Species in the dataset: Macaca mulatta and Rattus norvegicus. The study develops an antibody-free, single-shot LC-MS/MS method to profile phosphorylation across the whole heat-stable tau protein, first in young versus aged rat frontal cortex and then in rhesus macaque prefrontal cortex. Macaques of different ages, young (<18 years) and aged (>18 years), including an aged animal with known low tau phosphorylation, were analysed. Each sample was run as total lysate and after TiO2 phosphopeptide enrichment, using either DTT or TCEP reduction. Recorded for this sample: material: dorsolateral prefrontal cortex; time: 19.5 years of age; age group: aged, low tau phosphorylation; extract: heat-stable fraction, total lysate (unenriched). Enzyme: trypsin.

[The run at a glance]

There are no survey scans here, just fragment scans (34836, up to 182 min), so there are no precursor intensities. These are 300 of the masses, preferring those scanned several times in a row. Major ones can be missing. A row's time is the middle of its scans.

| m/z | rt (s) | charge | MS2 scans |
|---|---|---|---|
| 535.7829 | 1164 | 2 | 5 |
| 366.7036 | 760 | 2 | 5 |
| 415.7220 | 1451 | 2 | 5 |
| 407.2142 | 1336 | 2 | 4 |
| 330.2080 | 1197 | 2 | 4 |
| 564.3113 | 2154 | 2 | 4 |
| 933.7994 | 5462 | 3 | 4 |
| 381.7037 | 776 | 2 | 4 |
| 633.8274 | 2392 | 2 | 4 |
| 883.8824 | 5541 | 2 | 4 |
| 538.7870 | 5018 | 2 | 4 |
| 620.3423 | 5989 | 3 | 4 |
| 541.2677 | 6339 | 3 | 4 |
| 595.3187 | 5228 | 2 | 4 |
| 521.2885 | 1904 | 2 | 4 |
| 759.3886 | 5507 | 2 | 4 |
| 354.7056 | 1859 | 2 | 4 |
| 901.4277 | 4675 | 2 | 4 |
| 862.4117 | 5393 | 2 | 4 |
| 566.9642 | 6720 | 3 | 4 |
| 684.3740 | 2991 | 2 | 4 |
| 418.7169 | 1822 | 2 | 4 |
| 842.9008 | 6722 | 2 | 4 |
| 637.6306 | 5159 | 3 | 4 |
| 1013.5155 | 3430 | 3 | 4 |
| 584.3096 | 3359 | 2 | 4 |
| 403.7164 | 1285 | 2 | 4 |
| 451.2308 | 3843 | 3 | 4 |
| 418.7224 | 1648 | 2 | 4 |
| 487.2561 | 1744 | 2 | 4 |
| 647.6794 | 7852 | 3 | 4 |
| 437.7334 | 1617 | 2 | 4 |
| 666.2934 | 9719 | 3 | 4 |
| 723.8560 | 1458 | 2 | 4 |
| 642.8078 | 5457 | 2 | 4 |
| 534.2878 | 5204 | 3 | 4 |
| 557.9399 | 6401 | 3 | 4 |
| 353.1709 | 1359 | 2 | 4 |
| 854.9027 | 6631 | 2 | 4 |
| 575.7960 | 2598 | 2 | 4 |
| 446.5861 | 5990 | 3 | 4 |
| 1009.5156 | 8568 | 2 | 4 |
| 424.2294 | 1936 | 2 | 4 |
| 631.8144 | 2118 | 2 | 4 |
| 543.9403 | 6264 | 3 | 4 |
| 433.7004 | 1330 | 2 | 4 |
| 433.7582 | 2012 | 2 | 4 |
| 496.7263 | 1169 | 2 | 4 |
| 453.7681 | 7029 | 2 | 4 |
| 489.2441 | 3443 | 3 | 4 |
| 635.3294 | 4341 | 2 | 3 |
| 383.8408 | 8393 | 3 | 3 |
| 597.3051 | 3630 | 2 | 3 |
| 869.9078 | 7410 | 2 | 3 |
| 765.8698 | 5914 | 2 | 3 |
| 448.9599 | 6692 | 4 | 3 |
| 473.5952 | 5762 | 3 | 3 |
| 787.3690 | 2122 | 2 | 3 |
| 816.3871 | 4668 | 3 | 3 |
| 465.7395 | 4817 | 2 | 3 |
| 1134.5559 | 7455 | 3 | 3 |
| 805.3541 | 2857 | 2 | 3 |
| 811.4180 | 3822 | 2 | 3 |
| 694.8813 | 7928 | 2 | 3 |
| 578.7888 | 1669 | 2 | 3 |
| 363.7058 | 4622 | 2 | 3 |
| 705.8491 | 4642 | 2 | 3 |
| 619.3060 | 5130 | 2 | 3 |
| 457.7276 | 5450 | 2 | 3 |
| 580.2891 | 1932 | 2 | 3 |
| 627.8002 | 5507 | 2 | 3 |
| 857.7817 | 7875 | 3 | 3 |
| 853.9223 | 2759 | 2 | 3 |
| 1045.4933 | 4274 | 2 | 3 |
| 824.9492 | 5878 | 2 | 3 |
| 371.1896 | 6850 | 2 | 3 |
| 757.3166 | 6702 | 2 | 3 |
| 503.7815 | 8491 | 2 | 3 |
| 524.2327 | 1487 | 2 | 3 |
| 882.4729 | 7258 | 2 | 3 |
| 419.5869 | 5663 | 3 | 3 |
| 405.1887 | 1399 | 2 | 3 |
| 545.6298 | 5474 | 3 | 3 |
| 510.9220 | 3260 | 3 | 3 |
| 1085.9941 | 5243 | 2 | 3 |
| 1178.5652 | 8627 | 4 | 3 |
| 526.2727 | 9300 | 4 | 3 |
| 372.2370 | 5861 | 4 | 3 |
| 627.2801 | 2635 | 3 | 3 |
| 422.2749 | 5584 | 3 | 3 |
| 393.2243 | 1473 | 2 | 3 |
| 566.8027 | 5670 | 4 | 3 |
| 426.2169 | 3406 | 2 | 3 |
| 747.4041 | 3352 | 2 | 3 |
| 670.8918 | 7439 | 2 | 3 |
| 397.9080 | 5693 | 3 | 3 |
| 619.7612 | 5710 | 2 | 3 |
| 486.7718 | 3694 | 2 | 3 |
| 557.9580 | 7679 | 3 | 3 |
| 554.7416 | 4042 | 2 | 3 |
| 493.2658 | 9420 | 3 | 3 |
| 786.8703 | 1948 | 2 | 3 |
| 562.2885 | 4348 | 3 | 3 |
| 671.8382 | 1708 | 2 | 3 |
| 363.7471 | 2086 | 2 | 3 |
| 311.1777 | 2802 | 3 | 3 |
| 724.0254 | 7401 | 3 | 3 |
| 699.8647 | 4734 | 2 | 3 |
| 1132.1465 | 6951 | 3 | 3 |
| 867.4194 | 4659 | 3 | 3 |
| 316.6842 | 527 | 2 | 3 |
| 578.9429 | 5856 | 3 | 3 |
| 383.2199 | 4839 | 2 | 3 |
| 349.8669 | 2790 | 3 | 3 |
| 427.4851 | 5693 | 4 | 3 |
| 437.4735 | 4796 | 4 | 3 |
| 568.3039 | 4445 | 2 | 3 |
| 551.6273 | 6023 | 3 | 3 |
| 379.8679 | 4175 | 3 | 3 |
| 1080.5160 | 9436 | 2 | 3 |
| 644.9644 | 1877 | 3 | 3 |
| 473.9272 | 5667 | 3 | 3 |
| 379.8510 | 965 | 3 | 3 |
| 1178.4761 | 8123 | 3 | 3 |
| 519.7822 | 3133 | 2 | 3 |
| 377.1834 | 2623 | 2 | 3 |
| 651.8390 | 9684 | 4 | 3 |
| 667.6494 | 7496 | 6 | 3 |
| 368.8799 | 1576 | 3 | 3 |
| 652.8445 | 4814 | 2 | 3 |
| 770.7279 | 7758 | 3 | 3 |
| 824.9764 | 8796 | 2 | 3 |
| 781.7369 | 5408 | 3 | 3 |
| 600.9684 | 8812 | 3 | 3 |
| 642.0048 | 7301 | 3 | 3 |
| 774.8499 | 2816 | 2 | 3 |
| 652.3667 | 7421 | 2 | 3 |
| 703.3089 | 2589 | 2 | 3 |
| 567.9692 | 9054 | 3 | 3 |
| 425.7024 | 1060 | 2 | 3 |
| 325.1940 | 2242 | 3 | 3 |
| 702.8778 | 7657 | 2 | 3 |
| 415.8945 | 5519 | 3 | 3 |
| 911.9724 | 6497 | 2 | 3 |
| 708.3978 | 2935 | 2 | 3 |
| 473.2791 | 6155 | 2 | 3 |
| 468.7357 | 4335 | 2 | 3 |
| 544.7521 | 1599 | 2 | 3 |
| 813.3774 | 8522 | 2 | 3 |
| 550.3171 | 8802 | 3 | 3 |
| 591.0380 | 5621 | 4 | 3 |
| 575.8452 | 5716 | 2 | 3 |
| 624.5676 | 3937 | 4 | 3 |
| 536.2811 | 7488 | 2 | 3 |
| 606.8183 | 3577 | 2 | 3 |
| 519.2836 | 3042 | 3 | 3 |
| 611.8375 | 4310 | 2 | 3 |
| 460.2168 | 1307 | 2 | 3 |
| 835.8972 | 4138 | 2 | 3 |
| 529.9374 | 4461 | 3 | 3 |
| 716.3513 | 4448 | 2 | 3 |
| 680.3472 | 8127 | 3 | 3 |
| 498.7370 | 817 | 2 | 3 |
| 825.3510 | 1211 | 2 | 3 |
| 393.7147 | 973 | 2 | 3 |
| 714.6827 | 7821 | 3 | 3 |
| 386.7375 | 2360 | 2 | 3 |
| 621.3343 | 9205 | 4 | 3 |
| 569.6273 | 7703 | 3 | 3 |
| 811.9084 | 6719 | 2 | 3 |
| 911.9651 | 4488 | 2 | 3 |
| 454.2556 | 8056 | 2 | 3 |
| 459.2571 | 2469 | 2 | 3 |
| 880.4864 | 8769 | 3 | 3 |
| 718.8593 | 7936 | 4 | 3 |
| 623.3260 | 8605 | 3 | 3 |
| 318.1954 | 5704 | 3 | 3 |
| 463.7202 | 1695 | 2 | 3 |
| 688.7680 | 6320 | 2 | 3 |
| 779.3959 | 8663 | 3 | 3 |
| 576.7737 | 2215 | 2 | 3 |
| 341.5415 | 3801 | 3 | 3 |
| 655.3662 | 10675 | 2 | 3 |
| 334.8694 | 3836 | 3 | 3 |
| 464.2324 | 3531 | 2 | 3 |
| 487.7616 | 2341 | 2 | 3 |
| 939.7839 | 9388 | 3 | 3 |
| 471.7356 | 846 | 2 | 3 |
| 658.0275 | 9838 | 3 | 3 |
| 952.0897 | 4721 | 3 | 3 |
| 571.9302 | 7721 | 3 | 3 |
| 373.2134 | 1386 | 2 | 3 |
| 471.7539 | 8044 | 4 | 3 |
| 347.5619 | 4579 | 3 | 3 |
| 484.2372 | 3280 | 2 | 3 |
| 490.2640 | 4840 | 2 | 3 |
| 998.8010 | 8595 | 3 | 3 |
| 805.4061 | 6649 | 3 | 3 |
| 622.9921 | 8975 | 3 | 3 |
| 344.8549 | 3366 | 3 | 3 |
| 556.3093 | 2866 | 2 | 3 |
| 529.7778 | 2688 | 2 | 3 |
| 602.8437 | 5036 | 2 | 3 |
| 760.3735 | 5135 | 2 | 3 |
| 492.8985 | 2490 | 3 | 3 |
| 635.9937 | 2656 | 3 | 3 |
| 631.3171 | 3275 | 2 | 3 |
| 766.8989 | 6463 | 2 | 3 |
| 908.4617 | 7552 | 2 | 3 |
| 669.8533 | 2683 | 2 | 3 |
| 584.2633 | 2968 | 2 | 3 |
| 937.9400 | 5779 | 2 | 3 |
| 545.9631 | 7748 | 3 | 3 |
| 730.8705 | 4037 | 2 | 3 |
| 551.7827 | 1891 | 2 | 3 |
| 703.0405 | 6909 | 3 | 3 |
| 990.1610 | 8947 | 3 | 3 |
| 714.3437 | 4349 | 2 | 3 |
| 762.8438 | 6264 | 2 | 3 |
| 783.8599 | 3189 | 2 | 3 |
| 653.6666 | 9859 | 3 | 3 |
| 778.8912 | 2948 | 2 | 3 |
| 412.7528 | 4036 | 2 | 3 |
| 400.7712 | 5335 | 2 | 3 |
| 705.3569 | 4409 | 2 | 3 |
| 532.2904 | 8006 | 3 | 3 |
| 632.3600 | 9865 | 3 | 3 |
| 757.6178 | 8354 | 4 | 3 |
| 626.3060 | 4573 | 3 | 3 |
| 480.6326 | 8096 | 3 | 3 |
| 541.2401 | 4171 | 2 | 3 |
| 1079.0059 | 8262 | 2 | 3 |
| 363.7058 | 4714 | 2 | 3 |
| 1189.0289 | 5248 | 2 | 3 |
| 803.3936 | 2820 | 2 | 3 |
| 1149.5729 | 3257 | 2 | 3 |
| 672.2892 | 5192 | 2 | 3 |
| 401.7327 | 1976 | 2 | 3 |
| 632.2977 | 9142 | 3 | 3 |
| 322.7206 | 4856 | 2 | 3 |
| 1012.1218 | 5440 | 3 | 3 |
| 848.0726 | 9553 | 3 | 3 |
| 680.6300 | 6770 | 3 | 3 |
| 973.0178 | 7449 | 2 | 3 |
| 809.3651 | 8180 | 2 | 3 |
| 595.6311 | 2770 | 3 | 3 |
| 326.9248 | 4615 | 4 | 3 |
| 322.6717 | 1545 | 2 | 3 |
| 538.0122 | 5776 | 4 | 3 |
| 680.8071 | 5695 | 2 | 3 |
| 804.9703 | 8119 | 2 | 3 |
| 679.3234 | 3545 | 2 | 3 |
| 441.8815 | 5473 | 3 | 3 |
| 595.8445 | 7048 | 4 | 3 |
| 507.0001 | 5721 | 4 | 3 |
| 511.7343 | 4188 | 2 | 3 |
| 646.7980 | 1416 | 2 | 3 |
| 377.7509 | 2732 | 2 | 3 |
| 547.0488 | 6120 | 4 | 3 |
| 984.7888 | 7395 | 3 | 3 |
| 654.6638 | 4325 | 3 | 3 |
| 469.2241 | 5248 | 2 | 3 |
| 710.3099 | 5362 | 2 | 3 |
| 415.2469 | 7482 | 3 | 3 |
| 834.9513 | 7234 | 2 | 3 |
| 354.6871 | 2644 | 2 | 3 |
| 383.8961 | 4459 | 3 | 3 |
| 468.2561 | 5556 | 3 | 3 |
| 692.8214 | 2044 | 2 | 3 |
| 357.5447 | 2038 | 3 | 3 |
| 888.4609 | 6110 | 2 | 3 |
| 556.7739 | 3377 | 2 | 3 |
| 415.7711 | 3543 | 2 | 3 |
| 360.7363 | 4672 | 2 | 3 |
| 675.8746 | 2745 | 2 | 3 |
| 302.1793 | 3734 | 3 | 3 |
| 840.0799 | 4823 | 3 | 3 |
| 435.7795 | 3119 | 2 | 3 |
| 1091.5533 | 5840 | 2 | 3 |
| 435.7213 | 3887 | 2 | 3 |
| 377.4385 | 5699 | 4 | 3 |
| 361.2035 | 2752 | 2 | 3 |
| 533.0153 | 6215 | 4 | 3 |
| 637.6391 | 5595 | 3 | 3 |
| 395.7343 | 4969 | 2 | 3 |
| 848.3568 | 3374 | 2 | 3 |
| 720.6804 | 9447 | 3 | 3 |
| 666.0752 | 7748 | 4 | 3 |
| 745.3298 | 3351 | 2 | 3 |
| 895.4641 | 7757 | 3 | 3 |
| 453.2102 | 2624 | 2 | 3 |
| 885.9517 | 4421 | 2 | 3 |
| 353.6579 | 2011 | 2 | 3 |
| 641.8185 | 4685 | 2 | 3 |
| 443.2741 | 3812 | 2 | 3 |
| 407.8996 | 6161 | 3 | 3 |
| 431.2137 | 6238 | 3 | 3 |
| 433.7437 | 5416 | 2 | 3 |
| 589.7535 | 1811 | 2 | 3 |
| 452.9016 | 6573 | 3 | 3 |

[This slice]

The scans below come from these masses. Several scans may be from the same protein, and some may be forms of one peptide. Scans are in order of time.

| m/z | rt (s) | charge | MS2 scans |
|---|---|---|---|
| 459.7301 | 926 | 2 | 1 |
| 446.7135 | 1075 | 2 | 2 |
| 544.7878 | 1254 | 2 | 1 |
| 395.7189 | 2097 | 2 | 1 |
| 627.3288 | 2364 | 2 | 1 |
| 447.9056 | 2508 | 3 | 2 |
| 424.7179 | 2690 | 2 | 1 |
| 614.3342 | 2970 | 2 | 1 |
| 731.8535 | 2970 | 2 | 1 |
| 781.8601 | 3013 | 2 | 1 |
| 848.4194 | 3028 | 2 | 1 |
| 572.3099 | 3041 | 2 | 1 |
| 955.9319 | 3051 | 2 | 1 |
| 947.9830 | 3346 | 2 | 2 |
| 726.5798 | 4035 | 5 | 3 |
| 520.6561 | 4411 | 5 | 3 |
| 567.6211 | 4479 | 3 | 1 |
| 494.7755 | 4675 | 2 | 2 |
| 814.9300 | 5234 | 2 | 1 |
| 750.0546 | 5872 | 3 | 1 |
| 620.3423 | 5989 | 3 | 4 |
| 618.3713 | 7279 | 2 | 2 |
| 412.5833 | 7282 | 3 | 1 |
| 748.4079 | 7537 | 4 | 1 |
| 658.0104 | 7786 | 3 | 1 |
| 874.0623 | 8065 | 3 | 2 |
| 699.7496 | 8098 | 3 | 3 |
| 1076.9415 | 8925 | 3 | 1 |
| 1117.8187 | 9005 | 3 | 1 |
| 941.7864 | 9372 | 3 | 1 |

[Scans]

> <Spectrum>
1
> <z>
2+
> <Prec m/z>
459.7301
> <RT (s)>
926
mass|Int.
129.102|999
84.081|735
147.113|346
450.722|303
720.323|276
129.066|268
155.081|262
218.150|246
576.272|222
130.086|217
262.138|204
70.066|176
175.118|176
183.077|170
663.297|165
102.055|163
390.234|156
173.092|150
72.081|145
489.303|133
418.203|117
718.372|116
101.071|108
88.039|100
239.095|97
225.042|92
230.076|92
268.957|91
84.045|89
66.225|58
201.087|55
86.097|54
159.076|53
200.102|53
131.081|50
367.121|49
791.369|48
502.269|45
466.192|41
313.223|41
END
Fragment annotation: {"Imm-V": 72.081, "Imm-E-H2O": 84.045, "Imm-K-NH3": 84.081, "Imm-D": 88.039, "a1": 102.055, "y1-H2O": 129.102, "y1-NH3": 130.086, "y1": 147.113, "a2": 173.092, "b2-H2O": 183.077, "b2": 201.087, "y2": 262.138, "y3": 390.234, "parent-H2O²⁺": 450.722, "y4": 489.303, "y6": 718.372}
Rank 1: EADNVKDK - 99%
Protein: MIR-interacting saposin-like protein (EGK_03799, A0A8J8XE45)

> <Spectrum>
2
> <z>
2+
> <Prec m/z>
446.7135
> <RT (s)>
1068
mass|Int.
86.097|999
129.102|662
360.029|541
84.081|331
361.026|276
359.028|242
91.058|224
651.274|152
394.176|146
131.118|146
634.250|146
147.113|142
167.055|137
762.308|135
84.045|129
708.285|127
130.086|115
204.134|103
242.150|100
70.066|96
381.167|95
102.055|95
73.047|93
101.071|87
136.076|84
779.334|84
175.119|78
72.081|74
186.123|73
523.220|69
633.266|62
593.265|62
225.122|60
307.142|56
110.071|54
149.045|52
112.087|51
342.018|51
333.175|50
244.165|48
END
Fragment annotation: {"Imm-E-H2O": 84.045, "Imm-K-NH3": 84.081, "Imm-L/I": 86.097, "Imm-Q": 101.071, "Imm-E": 102.055, "y1-H2O": 129.102, "y1-NH3": 130.086, "y1": 147.113, "b2-NH3": 225.122, "b2": 242.150, "y3": 307.142, "y7-H2O²⁺": 381.167, "y4": 394.176, "y5": 523.220, "y6-H2O": 633.266, "y6-NH3": 634.250, "y6": 651.274, "y7-NH3": 762.308, "y7": 779.334}
Rank 1: IQQESGCK - 98%
Protein: Far upstream element-binding protein 1 (FUBP1, F7HB82)

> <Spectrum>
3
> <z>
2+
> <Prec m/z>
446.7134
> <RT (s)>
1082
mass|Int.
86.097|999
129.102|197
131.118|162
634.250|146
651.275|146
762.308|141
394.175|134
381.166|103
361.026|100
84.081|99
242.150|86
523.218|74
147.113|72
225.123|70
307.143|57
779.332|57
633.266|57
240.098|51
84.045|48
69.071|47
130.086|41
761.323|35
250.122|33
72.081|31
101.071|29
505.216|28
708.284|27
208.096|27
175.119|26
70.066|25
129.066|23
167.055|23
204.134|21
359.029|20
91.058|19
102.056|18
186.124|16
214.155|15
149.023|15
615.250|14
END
The same precursor as scan 2 and at about the same time. Recurring here: that scan's b2, y1, y3, y4, y5, y6 and y7.
Fragment annotation: {"Imm-E-H2O": 84.045, "Imm-K-NH3": 84.081, "Imm-L/I": 86.097, "Imm-Q": 101.071, "Imm-E": 102.056, "y1-H2O": 129.102, "y1-NH3": 130.086, "y1": 147.113, "a2": 214.155, "b2-NH3": 225.123, "b2": 242.150, "y2": 250.122, "y3": 307.143, "y7-H2O²⁺": 381.166, "y4": 394.175, "y5": 523.218, "y6-H2O": 633.266, "y6-NH3": 634.250, "y6": 651.275, "y7-H2O": 761.323, "y7-NH3": 762.308, "y7": 779.332}
Rank 1: IQQESGCK - 99%
Protein: Far upstream element-binding protein 1 (FUBP1, F7HB82)

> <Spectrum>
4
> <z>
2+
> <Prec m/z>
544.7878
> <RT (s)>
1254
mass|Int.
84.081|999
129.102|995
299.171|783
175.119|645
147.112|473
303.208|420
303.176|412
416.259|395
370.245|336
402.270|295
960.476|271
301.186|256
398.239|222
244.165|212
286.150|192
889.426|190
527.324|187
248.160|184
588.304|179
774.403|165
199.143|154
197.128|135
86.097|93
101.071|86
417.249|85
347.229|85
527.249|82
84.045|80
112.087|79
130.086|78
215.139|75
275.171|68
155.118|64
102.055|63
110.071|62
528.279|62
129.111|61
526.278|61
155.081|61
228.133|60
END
Fragment annotation: {"Imm-Q-NH3": 84.045, "Imm-K-NH3": 84.081, "Imm-Q": 101.071, "y1-H2O": 129.102, "y1-NH3": 130.086, "y1": 147.112, "y3": 275.171, "y6-NH3²⁺": 286.150, "y6": 588.304, "y8": 774.403, "y9": 889.426, "y10": 960.476}
Rank 1: KADSVANQGAK - 99%
Protein: Ribosome-binding protein 1 (RRBP1, F6T1R6)

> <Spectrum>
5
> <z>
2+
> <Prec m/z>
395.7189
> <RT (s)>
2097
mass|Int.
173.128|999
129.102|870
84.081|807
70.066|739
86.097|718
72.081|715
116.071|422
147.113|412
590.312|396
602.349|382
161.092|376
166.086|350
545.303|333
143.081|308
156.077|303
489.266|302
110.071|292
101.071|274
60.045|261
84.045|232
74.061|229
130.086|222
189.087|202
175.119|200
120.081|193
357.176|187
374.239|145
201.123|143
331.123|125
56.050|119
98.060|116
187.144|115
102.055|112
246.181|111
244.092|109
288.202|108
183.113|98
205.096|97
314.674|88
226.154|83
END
Fragment annotation: {"a1": 60.045, "Imm-V": 72.081, "Imm-T": 74.061, "Imm-Q-NH3": 84.045, "Imm-K-NH3": 84.081, "Imm-L/I": 86.097, "Imm-Q": 101.071, "y1-H2O": 129.102, "y1-NH3": 130.086, "y1": 147.113, "a2": 161.092, "b2": 189.087, "y2": 246.181, "internal LDQ": 357.176, "y3": 374.239, "y4": 489.266, "y5": 602.349}
Rank 1: STLDQVK - 95%
Protein: Zinc finger matrin-type protein 2 (ZMAT2, A0A5F8AFM6)

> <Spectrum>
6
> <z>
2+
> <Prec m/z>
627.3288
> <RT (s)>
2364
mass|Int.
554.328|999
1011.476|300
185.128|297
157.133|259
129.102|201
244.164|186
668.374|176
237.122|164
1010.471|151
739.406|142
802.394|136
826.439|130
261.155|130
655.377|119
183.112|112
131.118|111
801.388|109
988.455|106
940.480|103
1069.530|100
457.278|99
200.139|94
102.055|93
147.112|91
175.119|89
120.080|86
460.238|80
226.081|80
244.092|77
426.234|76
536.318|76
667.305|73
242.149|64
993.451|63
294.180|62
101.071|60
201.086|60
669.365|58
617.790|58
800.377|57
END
Fragment annotation: {"Imm-E": 102.055, "y1-H2O": 129.102, "y1": 147.112, "a2": 157.133, "b2": 185.128, "internal AE": 201.086, "internal EN-H2O": 226.081, "internal EN": 244.092, "y3": 261.155, "internal PPV": 294.180, "y5": 457.278, "y6": 554.328, "y7": 668.374, "y8": 739.406, "y9": 826.439, "y10": 940.480, "y11": 1069.530}
Rank 1: IAENSANPPVGGK - 99%
Protein: FAM21/CAPZIP domain-containing protein (LOC719082, F7FAX7)

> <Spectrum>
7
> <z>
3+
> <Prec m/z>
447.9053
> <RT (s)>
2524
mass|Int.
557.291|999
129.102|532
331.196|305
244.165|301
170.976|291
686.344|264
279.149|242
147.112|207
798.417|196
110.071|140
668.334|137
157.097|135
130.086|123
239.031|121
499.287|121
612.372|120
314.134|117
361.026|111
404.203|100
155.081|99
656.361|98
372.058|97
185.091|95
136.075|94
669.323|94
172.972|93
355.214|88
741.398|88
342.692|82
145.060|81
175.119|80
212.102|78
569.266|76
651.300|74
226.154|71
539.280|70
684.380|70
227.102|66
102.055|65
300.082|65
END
Fragment annotation: {"Imm-E": 102.055, "y1-H2O": 129.102, "y1-NH3": 130.086, "internal GS": 145.060, "y1": 147.112, "y3-H2O²⁺": 157.097, "internal SP": 185.091, "y2-H2O": 226.154, "internal PE": 227.102, "y2": 244.165, "y5²⁺": 279.149, "internal PES": 314.134, "y3": 331.196, "y5-H2O": 539.280, "y5": 557.291, "b6-H2O": 569.266, "y6": 656.361, "b7-H2O": 668.334, "b7-NH3": 669.323, "b7": 686.344}
Rank 1: AKDQGSVVPESPK - 90%
Protein: Microtubule associated protein 6 (MAP6, A0A5F8AFI8)

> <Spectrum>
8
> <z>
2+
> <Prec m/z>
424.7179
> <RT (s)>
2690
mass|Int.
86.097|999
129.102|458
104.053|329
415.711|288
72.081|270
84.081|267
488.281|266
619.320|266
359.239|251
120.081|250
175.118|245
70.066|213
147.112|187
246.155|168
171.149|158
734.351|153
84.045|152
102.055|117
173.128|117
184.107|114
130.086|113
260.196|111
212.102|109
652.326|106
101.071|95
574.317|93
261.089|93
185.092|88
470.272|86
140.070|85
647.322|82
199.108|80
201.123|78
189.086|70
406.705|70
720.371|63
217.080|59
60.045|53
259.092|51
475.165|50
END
Fragment annotation: {"Imm-E-H2O": 84.045, "Imm-L/I": 86.097, "a1": 101.071, "Imm-E": 102.055, "Imm-M": 104.053, "y1": 175.118, "b2-H2O": 212.102, "y2": 246.155, "internal ME": 261.089, "y3": 359.239, "parent-H2O²⁺": 415.711, "y4-H2O": 470.272, "y4": 488.281, "y5": 619.320, "y6": 720.371}
Rank 1: QTMELAR - 99%
Protein: Ubiquilin-4 (UBQLN4, F6R260)

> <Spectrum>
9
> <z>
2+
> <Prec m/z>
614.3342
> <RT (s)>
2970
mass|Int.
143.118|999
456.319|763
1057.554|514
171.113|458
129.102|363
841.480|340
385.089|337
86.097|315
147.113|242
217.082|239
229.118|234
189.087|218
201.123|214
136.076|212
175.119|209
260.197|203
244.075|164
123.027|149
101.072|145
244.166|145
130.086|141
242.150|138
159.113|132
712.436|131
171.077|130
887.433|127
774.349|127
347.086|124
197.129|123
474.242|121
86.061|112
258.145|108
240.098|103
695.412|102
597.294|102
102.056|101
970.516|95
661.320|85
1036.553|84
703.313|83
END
Fragment annotation: {"Imm-L/I": 86.097, "Imm-Q": 101.072, "Imm-E": 102.056, "y1-H2O": 129.102, "y1-NH3": 130.086, "a2": 143.118, "y1": 147.113, "b2": 171.113, "internal SE-CO": 189.087, "internal PV": 197.129, "internal SE": 217.082, "b3": 258.145, "y2": 260.197, "y4": 456.319, "y6-NH3": 695.412, "y6": 712.436, "y7": 841.480, "y8": 970.516, "y9": 1057.554}
Rank 1: AVSEEQQPVLK - 99%
Protein: ATP binding cassette subfamily F member 1 (ABCF1, A0A1D5QHA7)

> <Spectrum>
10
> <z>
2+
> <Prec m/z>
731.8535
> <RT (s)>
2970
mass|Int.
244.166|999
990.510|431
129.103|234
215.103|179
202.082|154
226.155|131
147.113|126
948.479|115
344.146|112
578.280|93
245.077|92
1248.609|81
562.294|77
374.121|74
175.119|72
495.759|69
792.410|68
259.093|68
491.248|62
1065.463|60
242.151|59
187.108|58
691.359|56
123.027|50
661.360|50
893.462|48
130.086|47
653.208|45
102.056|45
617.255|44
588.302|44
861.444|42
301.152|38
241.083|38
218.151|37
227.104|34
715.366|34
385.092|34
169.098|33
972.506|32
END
Fragment annotation: {"Imm-E": 102.056, "y1-H2O": 129.103, "y1-NH3": 130.086, "y1": 147.113, "a2": 187.108, "b2": 215.103, "y2": 218.151, "b3": 344.146, "internal DEE": 374.121, "y5": 491.248, "y10²⁺": 495.759, "y6": 578.280, "y7": 691.359, "y8": 792.410, "y9": 893.462, "y10-H2O": 972.506, "y10": 990.510, "y12": 1248.609}
Rank 1: VDEEPTTLSSGEAK - 90%
Protein: FAM21/CAPZIP domain-containing protein (LOC719082, F7FAX7)

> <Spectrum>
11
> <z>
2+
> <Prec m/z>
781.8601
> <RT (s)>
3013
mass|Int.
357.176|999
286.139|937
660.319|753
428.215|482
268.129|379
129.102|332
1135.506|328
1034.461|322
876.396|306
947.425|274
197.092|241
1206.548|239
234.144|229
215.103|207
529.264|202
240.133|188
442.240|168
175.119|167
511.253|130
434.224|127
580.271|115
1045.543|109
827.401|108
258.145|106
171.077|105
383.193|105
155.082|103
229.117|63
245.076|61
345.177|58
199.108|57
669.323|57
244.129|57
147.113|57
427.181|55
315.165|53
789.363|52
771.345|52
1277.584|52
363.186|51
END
Fragment annotation: {"y1-H2O": 129.102, "y1": 147.113, "b2-H2O": 197.092, "b2": 215.103, "y2": 234.144, "internal TAA": 244.129, "a3": 258.145, "b3-H2O": 268.129, "b3": 286.139, "internal TAAA": 315.165, "y3-H2O": 345.177, "b4": 357.176, "y3": 363.186, "internal EPEA": 427.181, "b5": 428.215, "y4": 434.224, "b6-H2O": 511.253, "b6": 529.264, "y6": 660.319, "b8-H2O": 669.323, "y7-H2O": 771.345, "y7": 789.363, "y8": 876.396, "y9": 947.425, "y10": 1034.461, "y11": 1135.506, "y12": 1206.548, "y13": 1277.584}
Rank 1: (ac)-ATAAATSASEPEAESK - 99%
Protein: Spliceosome associated factor 3, U4/U6 recycling protein (SART3, A0A1D5QID9)

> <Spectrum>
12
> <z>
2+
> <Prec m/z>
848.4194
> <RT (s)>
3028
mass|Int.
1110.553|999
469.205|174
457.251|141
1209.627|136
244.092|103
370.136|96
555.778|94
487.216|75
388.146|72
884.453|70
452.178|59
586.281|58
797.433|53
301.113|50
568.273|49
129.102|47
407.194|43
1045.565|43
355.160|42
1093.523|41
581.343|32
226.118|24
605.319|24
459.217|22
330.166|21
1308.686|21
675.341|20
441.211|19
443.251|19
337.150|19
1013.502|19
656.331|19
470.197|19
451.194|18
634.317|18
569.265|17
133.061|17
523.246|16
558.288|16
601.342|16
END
Fragment annotation: {"b2": 244.092, "b3": 301.113, "b4-H2O": 370.136, "b4": 388.146, "y4": 457.251, "a5": 459.217, "b5-H2O": 469.205, "b5": 487.216, "y10²⁺": 555.778, "a6": 558.288, "b6-H2O": 568.273, "b6-NH3": 569.265, "b6": 586.281, "y11²⁺": 605.319, "y7": 797.433, "y8": 884.453, "y9": 1013.502, "y10-NH3": 1093.523, "y10": 1110.553, "y11": 1209.627, "y12": 1308.686}
Rank 1: DQGSVVPESPKDQGPR - 99%
Protein: Microtubule associated protein 6 (MAP6, A0A5F8AFI8)

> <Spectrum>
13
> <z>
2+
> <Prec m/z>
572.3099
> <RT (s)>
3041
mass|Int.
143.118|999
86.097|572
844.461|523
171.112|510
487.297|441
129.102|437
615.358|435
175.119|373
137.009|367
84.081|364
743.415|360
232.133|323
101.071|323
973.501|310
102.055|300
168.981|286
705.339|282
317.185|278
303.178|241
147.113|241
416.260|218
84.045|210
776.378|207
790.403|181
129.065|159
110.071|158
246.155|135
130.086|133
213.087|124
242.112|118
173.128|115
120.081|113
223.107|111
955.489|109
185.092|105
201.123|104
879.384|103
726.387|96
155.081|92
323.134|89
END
Fragment annotation: {"Imm-E-H2O": 84.045, "Imm-L/I": 86.097, "Imm-Q": 101.071, "Imm-E": 102.055, "a2": 143.118, "b2": 171.112, "y1": 175.119, "y2": 303.178, "y3": 416.260, "y4": 487.297, "y5": 615.358, "y6-NH3": 726.387, "y6": 743.415, "y7": 844.461, "y8-H2O": 955.489, "y8": 973.501}
Rank 1: GLETQQALQR - 99%
Protein: Myosin phosphatase Rho-interacting protein (MPRIP, A0A1D5R762)

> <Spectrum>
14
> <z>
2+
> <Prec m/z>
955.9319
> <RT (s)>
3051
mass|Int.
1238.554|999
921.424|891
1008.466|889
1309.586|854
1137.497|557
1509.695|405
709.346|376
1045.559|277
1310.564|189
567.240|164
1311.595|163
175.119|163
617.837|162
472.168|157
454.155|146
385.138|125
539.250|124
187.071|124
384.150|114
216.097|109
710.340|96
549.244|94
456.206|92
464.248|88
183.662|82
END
Fragment annotation: {"y1": 175.119, "internal GE": 187.071, "b2": 216.097, "b4-H2O": 384.150, "b4-NH3": 385.138, "y4": 464.248, "b5-NH3": 472.168, "y7": 709.346, "y9": 921.424, "y10": 1008.466, "y11": 1137.497, "y12": 1238.554, "y13": 1309.586, "y15": 1509.695}
Rank 1: QSGESLATESPDSSATSTR - 99%
Protein: KIAA1671 (KIAA1671, A0A1D5RCE7)

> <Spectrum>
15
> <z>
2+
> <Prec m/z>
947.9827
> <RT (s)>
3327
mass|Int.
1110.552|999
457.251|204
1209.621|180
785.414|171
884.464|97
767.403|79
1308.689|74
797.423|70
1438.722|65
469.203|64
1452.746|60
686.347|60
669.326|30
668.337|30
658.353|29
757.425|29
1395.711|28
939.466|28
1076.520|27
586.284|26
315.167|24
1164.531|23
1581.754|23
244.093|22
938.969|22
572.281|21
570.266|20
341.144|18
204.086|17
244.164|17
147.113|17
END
Relative to scan 12, the neutral mass is about 199.13 Da heavier. Shared peaks include that scan's y4, y7, y8, y10, y11 and y12. Shifted by that mass: that scan's b5 to 686.347 (b7 here), b6 to 785.414 (b8 here).
Fragment annotation: {"internal DQ": 244.093, "b3": 315.167, "y4": 457.251, "y5": 572.281, "a7": 658.353, "b7-H2O": 668.337, "b7-NH3": 669.326, "b7": 686.347, "a8": 757.425, "b8-H2O": 767.403, "b8": 785.414, "y7": 797.423, "y8": 884.464, "parent-H2O²⁺": 938.969, "parent-NH3²⁺": 939.466, "y10": 1110.552, "y11": 1209.621, "y12": 1308.689, "y13": 1395.711, "b14": 1438.722, "y14": 1452.746}
Rank 1: AKDQGSVVPESPKDQGPR - 99%
Protein: Microtubule associated protein 6 (MAP6, A0A5F8AFI8)

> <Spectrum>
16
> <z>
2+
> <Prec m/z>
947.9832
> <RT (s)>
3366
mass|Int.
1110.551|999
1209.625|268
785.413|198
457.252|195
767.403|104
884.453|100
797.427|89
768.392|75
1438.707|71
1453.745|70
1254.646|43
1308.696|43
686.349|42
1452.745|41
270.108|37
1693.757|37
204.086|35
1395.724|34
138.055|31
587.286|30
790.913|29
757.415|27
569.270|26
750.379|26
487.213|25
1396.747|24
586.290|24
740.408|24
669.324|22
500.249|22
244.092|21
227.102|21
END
Same precursor as scan 15. Recurring here: scan 15's y4, y7, y8, y10, y11, y12, y13 and y14.
Fragment annotation: {"internal PE": 227.102, "internal DQ": 244.092, "y4": 457.252, "b5": 500.249, "b6-H2O": 569.270, "b6": 587.286, "b7-NH3": 669.324, "b7": 686.349, "b8-H2O": 767.403, "b8-NH3": 768.392, "b8": 785.413, "y15²⁺": 790.913, "y7": 797.427, "y8": 884.453, "y10": 1110.551, "y11": 1209.625, "y12": 1308.696, "y13": 1395.724, "b14": 1438.707, "y14": 1452.745, "y14 13C": 1453.745}
Rank 1: AKDQGSVVPESPKDQGPR - 99%
Protein: Microtubule associated protein 6 (MAP6, A0A5F8AFI8)

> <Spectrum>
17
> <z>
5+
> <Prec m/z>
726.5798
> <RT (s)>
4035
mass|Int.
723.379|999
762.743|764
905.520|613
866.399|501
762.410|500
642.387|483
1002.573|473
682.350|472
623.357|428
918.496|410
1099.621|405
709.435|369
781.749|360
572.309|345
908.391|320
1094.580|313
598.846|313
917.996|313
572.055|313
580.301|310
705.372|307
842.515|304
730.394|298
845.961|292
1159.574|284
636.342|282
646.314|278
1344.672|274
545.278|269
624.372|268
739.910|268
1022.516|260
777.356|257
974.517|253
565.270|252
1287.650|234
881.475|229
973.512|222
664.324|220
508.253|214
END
Fragment annotation: {"internal PQGPQ": 508.253, "internal PPGNAQ": 565.270, "b12²⁺": 580.301, "y12²⁺": 598.846, "y6": 623.357, "b6": 636.342, "b14-NH3²⁺": 664.324, "b7-H2O": 705.372, "b7": 723.379, "y15²⁺": 739.910, "y23³⁺": 762.410, "y23³⁺ 13C": 762.743, "y9": 905.520, "y19²⁺": 917.996, "y19²⁺ 13C": 918.496, "y20-NH3²⁺": 973.512, "b10": 974.517, "y10": 1002.573, "y22²⁺": 1094.580, "y11": 1099.621, "b12": 1159.574, "b13": 1287.650, "b14": 1344.672}
Rank 1: KPQGPQSPPGNAQGPPQQGGNKPQGPPPPGKPQGPPK - 90%
Protein: Uncharacterized protein (LOC695018, A0A5F8A3D5)

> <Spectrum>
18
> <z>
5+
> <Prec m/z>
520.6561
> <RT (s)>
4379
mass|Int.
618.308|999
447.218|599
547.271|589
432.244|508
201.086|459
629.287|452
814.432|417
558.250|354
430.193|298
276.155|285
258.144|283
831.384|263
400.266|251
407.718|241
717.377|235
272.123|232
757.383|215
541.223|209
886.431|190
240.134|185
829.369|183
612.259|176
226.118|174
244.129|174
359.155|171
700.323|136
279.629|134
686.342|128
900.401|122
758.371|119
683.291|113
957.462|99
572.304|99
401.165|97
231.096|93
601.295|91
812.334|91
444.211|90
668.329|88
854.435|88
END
Fragment annotation: nothing assigned
Rank 1: unknown

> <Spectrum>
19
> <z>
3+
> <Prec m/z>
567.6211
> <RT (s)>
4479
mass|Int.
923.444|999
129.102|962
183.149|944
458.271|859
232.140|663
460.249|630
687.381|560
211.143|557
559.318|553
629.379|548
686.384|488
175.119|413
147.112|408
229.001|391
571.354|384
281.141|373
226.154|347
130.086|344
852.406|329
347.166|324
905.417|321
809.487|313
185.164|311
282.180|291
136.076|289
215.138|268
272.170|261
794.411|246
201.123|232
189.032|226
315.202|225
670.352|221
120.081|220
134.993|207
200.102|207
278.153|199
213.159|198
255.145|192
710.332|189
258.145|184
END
Fragment annotation: {"y1": 175.119, "y2-NH3": 255.145, "y2": 272.170, "y4": 458.271, "y5": 571.354, "y6": 686.384}
Rank 1: LAAQESSEAQDISVPR - 90%
Protein: FAM21/CAPZIP domain-containing protein (LOC719082, F7FAX7)

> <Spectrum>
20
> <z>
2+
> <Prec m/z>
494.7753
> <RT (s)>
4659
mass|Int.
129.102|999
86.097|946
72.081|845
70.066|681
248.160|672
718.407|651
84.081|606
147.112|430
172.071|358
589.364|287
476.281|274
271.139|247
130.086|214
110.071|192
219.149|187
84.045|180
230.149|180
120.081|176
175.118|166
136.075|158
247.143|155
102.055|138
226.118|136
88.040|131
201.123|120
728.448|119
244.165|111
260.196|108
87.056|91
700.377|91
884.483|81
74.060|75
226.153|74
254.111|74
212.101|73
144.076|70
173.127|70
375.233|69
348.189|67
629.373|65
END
Fragment annotation: {"Imm-V": 72.081, "Imm-T": 74.060, "Imm-E-H2O": 84.045, "Imm-L/I": 86.097, "a1": 87.056, "Imm-E": 102.055, "a2": 144.076, "b2": 172.071, "y1": 175.118, "b3-NH3": 254.111, "b3": 271.139, "y3": 375.233, "y4": 476.281, "y5": 589.364, "y6": 718.407}
Rank 1: NGVELTSLR - 99%
Protein: GRIP1-associated protein 1 (EGK_20479, A0A8J8YEX6)

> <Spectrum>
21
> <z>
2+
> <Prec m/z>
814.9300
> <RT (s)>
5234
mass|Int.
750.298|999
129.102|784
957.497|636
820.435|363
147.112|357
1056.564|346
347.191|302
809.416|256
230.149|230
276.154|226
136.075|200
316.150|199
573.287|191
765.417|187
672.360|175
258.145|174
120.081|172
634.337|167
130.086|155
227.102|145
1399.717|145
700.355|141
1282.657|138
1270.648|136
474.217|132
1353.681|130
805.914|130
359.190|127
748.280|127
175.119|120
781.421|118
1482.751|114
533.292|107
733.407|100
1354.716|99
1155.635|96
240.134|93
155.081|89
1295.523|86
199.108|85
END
Fragment annotation: nothing assigned
Rank 1: no confident match
Seems to contain ions of: TKENVVHSVTSVAEK (2+, m/z 814.44): y1 147.112, b2 230.149, y2 276.154, y3 347.191, b3 359.190, y5 533.292, y6 634.337, y7 733.407, y8 820.435, y9 957.497, y10 1056.564, y11 1155.635

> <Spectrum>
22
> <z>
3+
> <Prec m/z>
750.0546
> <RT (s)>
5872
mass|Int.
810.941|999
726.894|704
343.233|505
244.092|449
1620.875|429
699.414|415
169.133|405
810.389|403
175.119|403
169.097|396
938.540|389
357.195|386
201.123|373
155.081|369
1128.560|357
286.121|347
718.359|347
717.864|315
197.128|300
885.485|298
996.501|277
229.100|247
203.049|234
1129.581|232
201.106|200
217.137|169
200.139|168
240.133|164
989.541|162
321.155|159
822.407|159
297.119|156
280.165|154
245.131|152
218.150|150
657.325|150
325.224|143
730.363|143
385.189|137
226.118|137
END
Fragment annotation: {"b2": 244.092, "internal GPM": 286.121, "y3-H2O": 325.224, "y3": 343.233, "internal GPMV": 385.189, "y14²⁺": 726.894, "y16²⁺": 810.941, "y9": 885.485, "y11": 1128.560, "y16": 1620.875}
Rank 1: DQGPMVPAPVKDQGPMVSAPVK - 90%
Protein: Microtubule associated protein 6 (MAP6, A0A5F8AFI8)

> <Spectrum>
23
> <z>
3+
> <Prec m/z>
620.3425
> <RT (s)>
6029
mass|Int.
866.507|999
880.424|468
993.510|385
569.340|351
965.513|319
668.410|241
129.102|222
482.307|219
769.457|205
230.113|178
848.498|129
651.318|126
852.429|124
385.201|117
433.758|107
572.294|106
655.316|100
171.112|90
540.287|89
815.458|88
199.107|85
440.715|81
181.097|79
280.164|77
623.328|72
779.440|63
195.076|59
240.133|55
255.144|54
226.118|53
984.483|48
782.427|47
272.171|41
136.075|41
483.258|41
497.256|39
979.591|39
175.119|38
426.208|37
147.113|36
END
Fragment annotation: {"internal PT-CO": 171.112, "y1": 175.119, "internal PT-H2O": 181.097, "internal PT": 199.107, "internal PQ": 226.118, "b2": 230.113, "y2-NH3": 255.144, "y2": 272.171, "internal GPRD": 426.208, "y8²⁺": 433.758, "b8²⁺": 440.715, "y4": 482.307, "b9²⁺": 497.256, "b5": 540.287, "y5": 569.340, "b6": 655.316, "y6": 668.410, "y7": 769.457, "y15²⁺": 815.458, "y8-H2O": 848.498, "a8": 852.429, "y8": 866.507, "b8": 880.424, "a9": 965.513, "y9": 979.591, "b9": 993.510}
Rank 1: TQGPRDPQLPTVSPLPR - 99%
Protein: Microtubule associated protein 6 (MAP6, A0A5F8AFI8)

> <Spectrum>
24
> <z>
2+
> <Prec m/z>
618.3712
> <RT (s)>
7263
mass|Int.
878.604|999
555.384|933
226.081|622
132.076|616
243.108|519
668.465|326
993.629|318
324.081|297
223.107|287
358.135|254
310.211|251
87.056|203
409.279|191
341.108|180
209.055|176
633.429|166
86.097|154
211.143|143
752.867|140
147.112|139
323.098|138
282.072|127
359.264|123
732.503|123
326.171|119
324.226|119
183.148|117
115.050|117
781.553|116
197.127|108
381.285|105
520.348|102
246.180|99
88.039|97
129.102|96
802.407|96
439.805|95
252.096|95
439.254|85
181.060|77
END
Fragment annotation: {"Imm-L/I": 86.097, "a1": 87.056, "Imm-D": 88.039, "y1-H2O": 129.102, "y1": 147.112, "internal PI-CO": 183.148, "internal PV": 197.127, "internal PI": 211.143, "b2-NH3": 226.081, "b2": 243.108, "y2": 246.180, "internal LPV": 310.211, "internal PIL": 324.226, "internal DPI": 326.171, "b3-NH3": 341.108, "b3": 358.135, "y3": 359.264, "internal PVLV": 409.279, "internal DPIL": 439.254, "y8²⁺": 439.805, "internal PILPV": 520.348, "y5": 555.384, "internal PILPVL": 633.429, "y6": 668.465, "y7": 781.553, "y8": 878.604, "y9": 993.629}
Rank 1: NQDPILPVLVK - 99%
Protein: Microtubule associated protein 6 (MAP6, A0A5F8AFI8)

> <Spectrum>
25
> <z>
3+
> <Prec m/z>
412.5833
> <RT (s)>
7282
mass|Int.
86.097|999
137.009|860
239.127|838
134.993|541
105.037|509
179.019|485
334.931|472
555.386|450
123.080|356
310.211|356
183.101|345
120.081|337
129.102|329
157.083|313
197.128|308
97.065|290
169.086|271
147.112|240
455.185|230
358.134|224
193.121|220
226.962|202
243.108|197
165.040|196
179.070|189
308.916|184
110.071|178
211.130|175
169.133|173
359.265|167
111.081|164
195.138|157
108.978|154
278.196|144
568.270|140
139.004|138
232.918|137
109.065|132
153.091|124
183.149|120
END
The same neutral mass as scan 24, at another charge and at about the same time. Shared peaks include scan 24's b2, b3, y1, y3 and y5.
Fragment annotation: {"Imm-L/I": 86.097, "y1-H2O": 129.102, "y1": 147.112, "b2": 243.108, "y5²⁺": 278.196, "internal LPV": 310.211, "b3": 358.134, "y3": 359.265, "b4": 455.185, "y5": 555.386, "b5": 568.270}
Rank 1: NQDPILPVLVK - 99%
Protein: Microtubule associated protein 6 (MAP6, A0A5F8AFI8)

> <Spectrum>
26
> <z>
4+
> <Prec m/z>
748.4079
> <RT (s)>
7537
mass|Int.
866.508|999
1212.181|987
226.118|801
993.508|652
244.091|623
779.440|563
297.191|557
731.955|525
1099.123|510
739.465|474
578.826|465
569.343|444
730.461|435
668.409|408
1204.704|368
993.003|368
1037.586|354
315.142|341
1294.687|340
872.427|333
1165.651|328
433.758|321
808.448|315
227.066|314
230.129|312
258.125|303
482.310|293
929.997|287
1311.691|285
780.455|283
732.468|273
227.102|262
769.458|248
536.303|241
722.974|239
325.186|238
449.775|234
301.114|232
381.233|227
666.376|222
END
Against scan 23, the neutral mass is about 1131.60 Da heavier. The peaks in common include that scan's y4, y5, y6, y7, y8 and y8²⁺.
Fragment annotation: {"internal PQ": 226.118, "b2-NH3": 227.066, "internal PE": 227.102, "b2": 244.091, "b3": 301.114, "internal GPAV": 325.186, "y8²⁺": 433.758, "y4": 482.310, "y5": 569.343, "y6": 668.409, "y7": 769.458, "y22³⁺": 808.448, "y8": 866.508, "y17²⁺": 929.997, "y20²⁺": 1099.123, "y11": 1204.704, "y22²⁺": 1212.181, "b25-H2O²⁺": 1294.687}
Rank 1: DQGPAVPEPLKTQGPRDPQLPTVSPLPR - 90%
Protein: Microtubule associated protein 6 (MAP6, A0A5F8AFI8)

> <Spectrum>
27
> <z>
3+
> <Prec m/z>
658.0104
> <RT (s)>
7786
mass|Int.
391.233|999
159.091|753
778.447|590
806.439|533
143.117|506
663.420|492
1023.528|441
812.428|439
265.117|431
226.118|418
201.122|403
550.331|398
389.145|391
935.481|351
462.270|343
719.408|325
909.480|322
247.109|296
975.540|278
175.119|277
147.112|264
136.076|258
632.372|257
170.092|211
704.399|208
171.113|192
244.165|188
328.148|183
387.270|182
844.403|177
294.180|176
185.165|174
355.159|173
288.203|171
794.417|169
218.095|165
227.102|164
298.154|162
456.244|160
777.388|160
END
Fragment annotation: {"a2": 143.117, "y1": 147.112, "Imm-W": 159.091, "b2": 171.113, "internal PQ": 226.118, "internal PE": 227.102, "y2": 294.180, "internal PET": 328.148, "internal PQE": 355.159, "y3": 391.233, "internal KPET": 456.244, "y4": 462.270, "y6": 632.372, "y7": 719.408, "b7-H2O": 794.417, "y8": 806.439, "b7": 812.428, "b8": 909.480, "y9": 935.481}
Rank 1: GLWKPETPQESSGLAPFK - 99%
Protein: FAM21/CAPZIP domain-containing protein (LOC719082, F7FAX7)

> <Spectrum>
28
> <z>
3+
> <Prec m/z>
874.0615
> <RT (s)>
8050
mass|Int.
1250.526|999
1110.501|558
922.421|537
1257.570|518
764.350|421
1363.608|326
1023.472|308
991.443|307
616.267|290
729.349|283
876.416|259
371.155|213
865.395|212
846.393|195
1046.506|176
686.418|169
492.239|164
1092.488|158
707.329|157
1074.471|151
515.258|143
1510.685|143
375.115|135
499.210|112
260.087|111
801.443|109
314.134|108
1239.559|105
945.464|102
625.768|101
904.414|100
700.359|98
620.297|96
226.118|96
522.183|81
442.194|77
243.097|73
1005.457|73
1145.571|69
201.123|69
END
Fragment annotation: {"internal DSG": 260.087, "internal DSGD": 375.115, "y4": 492.239, "b6": 616.267, "y5": 620.297, "b12²⁺": 625.768, "y6": 707.329, "b7": 729.349, "y7": 764.350, "y8": 865.395, "b8": 876.416, "y9-H2O": 904.414, "y9": 922.421, "b9": 991.443, "y10-H2O": 1005.457, "y10": 1023.472, "y11-H2O": 1092.488, "y11": 1110.501, "y12-H2O": 1239.559, "b12": 1250.526, "y12": 1257.570, "b13": 1363.608, "b14": 1510.685}
Rank 1: SRGEADLFDSGDIFSTGTGSQSTER - 99%
Protein: FAM21/CAPZIP domain-containing protein (LOC719082, F7FAX7)

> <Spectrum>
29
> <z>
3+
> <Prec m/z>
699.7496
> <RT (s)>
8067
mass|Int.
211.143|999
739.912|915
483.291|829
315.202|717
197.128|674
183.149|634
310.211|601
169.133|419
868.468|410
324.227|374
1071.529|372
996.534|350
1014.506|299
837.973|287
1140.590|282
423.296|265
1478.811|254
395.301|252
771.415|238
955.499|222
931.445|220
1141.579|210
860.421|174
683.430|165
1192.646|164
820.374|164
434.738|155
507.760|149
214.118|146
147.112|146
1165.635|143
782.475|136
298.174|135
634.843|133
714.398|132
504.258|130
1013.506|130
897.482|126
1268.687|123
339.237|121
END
Fragment annotation: {"y1": 147.112, "a2": 169.133, "internal PI-CO": 183.149, "b2": 197.128, "internal PI": 211.143, "y3-NH3": 298.174, "b3": 310.211, "y3": 315.202, "internal PII": 324.227, "internal PLK": 339.237, "a4": 395.301, "b4": 423.296, "y5": 483.291, "y12²⁺": 634.843, "y14²⁺": 739.912, "y8": 782.475, "y16²⁺": 837.973, "y11": 1140.590, "y12": 1268.687, "y14": 1478.811}
Rank 1: VPIIPVPLKDQDSLVPAPAK - 99%
Protein: Microtubule associated protein 6 (MAP6, A0A5F8AFI8)

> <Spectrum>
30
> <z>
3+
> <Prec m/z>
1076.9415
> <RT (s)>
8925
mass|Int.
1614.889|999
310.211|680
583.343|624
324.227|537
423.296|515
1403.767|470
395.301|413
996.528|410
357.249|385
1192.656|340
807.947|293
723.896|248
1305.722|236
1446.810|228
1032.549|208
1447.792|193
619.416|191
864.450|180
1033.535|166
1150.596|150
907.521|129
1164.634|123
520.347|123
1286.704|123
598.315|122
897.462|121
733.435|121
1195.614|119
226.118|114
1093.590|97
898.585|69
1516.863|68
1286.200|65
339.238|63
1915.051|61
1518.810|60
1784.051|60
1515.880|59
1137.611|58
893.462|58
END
Compared with scan 29, the neutral mass is about 1131.58 Da heavier. Shared peaks include that scan's b3 and b4. Moved by the same mass, divided by the ion's charge: that scan's y5 to 1614.889 (y16 here), y14²⁺ to 1305.722 (y25²⁺ here), y16²⁺ to 1403.767 (y27²⁺ here).
Fragment annotation: {"internal GPA": 226.118, "b3": 310.211, "internal PII": 324.227, "y3-H2O": 339.238, "y3": 357.249, "a4": 395.301, "b4": 423.296, "b5": 520.347, "y5": 583.343, "b6": 619.416, "y14²⁺": 723.896, "y16²⁺": 807.947, "y9": 907.521, "y11": 1150.596, "y25²⁺": 1305.722, "y27²⁺": 1403.767, "y14": 1446.810, "b14": 1515.880, "y29²⁺": 1516.863, "y16": 1614.889}
Rank 1: VPIIPVPLKDQDSLVPAPAKDQGPAVPEPLK - 90%
Protein: Microtubule associated protein 6 (MAP6, A0A5F8AFI8)

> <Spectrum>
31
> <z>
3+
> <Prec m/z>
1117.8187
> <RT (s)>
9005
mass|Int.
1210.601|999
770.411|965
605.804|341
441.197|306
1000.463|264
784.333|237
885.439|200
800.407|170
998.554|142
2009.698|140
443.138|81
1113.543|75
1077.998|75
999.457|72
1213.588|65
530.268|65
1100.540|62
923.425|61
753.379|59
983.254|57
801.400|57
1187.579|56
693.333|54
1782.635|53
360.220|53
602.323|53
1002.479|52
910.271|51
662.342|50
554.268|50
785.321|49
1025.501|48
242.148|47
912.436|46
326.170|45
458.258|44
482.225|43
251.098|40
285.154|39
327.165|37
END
Fragment annotation: nothing assigned
Rank 1: none found

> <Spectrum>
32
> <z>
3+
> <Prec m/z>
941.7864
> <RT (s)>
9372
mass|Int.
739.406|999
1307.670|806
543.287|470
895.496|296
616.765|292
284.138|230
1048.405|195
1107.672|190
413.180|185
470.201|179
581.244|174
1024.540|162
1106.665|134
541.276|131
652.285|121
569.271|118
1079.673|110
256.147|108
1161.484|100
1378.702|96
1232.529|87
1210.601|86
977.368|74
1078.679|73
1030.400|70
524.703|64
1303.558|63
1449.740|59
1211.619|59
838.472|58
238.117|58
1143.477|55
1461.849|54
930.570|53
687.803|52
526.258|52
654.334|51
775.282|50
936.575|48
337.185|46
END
Fragment annotation: {"internal PW": 284.138, "internal PWE": 413.180, "internal PWEG": 470.201, "y5-NH3": 526.258, "y5": 543.287, "internal PWEGV": 569.271, "y12²⁺": 654.334, "y7": 739.406, "y8": 838.472, "y9": 895.496, "b10": 977.368, "y10": 1024.540, "b11-H2O": 1030.400, "b11": 1048.405, "b12-H2O": 1143.477, "b12": 1161.484, "y11": 1210.601, "b13": 1232.529, "b14": 1303.558, "y12": 1307.670, "y13": 1378.702, "y14": 1449.740}
Rank 1: AASGEDSTEEALAAAAAPWEGVPVPGVDR - 99%
Protein: FAM21/CAPZIP domain-containing protein (LOC719082, F7FAX7)

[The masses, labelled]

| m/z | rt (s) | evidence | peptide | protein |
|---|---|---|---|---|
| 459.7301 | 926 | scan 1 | EADNVKDK | MIR-interacting saposin-like protein (A0A8J8XE45) |
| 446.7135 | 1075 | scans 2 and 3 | IQQESGCK | FUBP1 |
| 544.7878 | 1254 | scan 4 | KADSVANQGAK | RRBP1 |
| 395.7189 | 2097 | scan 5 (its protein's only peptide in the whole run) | STLDQVK | ZMAT2 (rests on one peptide) |
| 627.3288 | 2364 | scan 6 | IAENSANPPVGGK | FAM21/CAPZIP domain-containing protein (F7FAX7) |
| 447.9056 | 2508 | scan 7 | AKDQGSVVPESPK | MAP6 |
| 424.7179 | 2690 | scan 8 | QTMELAR | UBQLN4 |
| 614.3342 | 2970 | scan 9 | AVSEEQQPVLK | ABCF1 |
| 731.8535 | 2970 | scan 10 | VDEEPTTLSSGEAK | FAM21/CAPZIP domain-containing protein (F7FAX7) |
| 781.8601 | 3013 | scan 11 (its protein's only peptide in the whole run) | (ac)-ATAAATSASEPEAESK | SART3 (rests on one peptide) |
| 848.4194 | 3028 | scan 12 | DQGSVVPESPKDQGPR | MAP6 |
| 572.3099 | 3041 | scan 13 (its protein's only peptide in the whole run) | GLETQQALQR | MPRIP (rests on one peptide) |
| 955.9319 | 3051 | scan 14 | QSGESLATESPDSSATSTR | KIAA1671 (A0A1D5RCE7) |
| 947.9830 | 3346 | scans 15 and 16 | AKDQGSVVPESPKDQGPR | MAP6 |
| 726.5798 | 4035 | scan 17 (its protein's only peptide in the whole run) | KPQGPQSPPGNAQGPPQQGGNKPQGPPPPGKPQGPPK | Uncharacterized protein (A0A5F8A3D5) (rests on one peptide) |
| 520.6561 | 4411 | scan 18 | unassigned | - |
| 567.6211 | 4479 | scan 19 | LAAQESSEAQDISVPR | FAM21/CAPZIP domain-containing protein (F7FAX7) |
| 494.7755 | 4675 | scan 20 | NGVELTSLR | GRIP1-associated protein 1 (A0A8J8YEX6) |
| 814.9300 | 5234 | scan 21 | unassigned | - |
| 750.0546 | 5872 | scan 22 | DQGPMVPAPVKDQGPMVSAPVK | MAP6 |
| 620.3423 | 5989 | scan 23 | TQGPRDPQLPTVSPLPR | MAP6 |
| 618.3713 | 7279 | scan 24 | NQDPILPVLVK | MAP6 |
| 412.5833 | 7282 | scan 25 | NQDPILPVLVK | MAP6 |
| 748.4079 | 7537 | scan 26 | DQGPAVPEPLKTQGPRDPQLPTVSPLPR | MAP6 |
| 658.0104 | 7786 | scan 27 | GLWKPETPQESSGLAPFK | FAM21/CAPZIP domain-containing protein (F7FAX7) |
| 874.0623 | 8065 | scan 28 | SRGEADLFDSGDIFSTGTGSQSTER | FAM21/CAPZIP domain-containing protein (F7FAX7) |
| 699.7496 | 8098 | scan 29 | VPIIPVPLKDQDSLVPAPAK | MAP6 |
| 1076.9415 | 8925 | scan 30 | VPIIPVPLKDQDSLVPAPAKDQGPAVPEPLK | MAP6 |
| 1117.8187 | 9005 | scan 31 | unassigned | - |
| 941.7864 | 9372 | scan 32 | AASGEDSTEEALAAAAAPWEGVPVPGVDR | FAM21/CAPZIP domain-containing protein (F7FAX7) |

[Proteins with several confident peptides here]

- Scans 6, 10, 19, 27, 28 and 32: 6 peptides of FAM21/CAPZIP domain-containing protein (LOC719082, F7FAX7). These scans cover residues 305-318, 927-944, 1046-1061, 1083-1111, 1117-1141 and 1148-1160 of its 1335 residues.
- Scans 7, 12, 15, 16, 22, 23, 24, 25, 26, 29 and 30: 9 peptides of Microtubule associated protein 6 (MAP6, A0A5F8AFI8). These scans cover residues 549-566, 595-616, 694-704 and 729-776 of its 792 residues.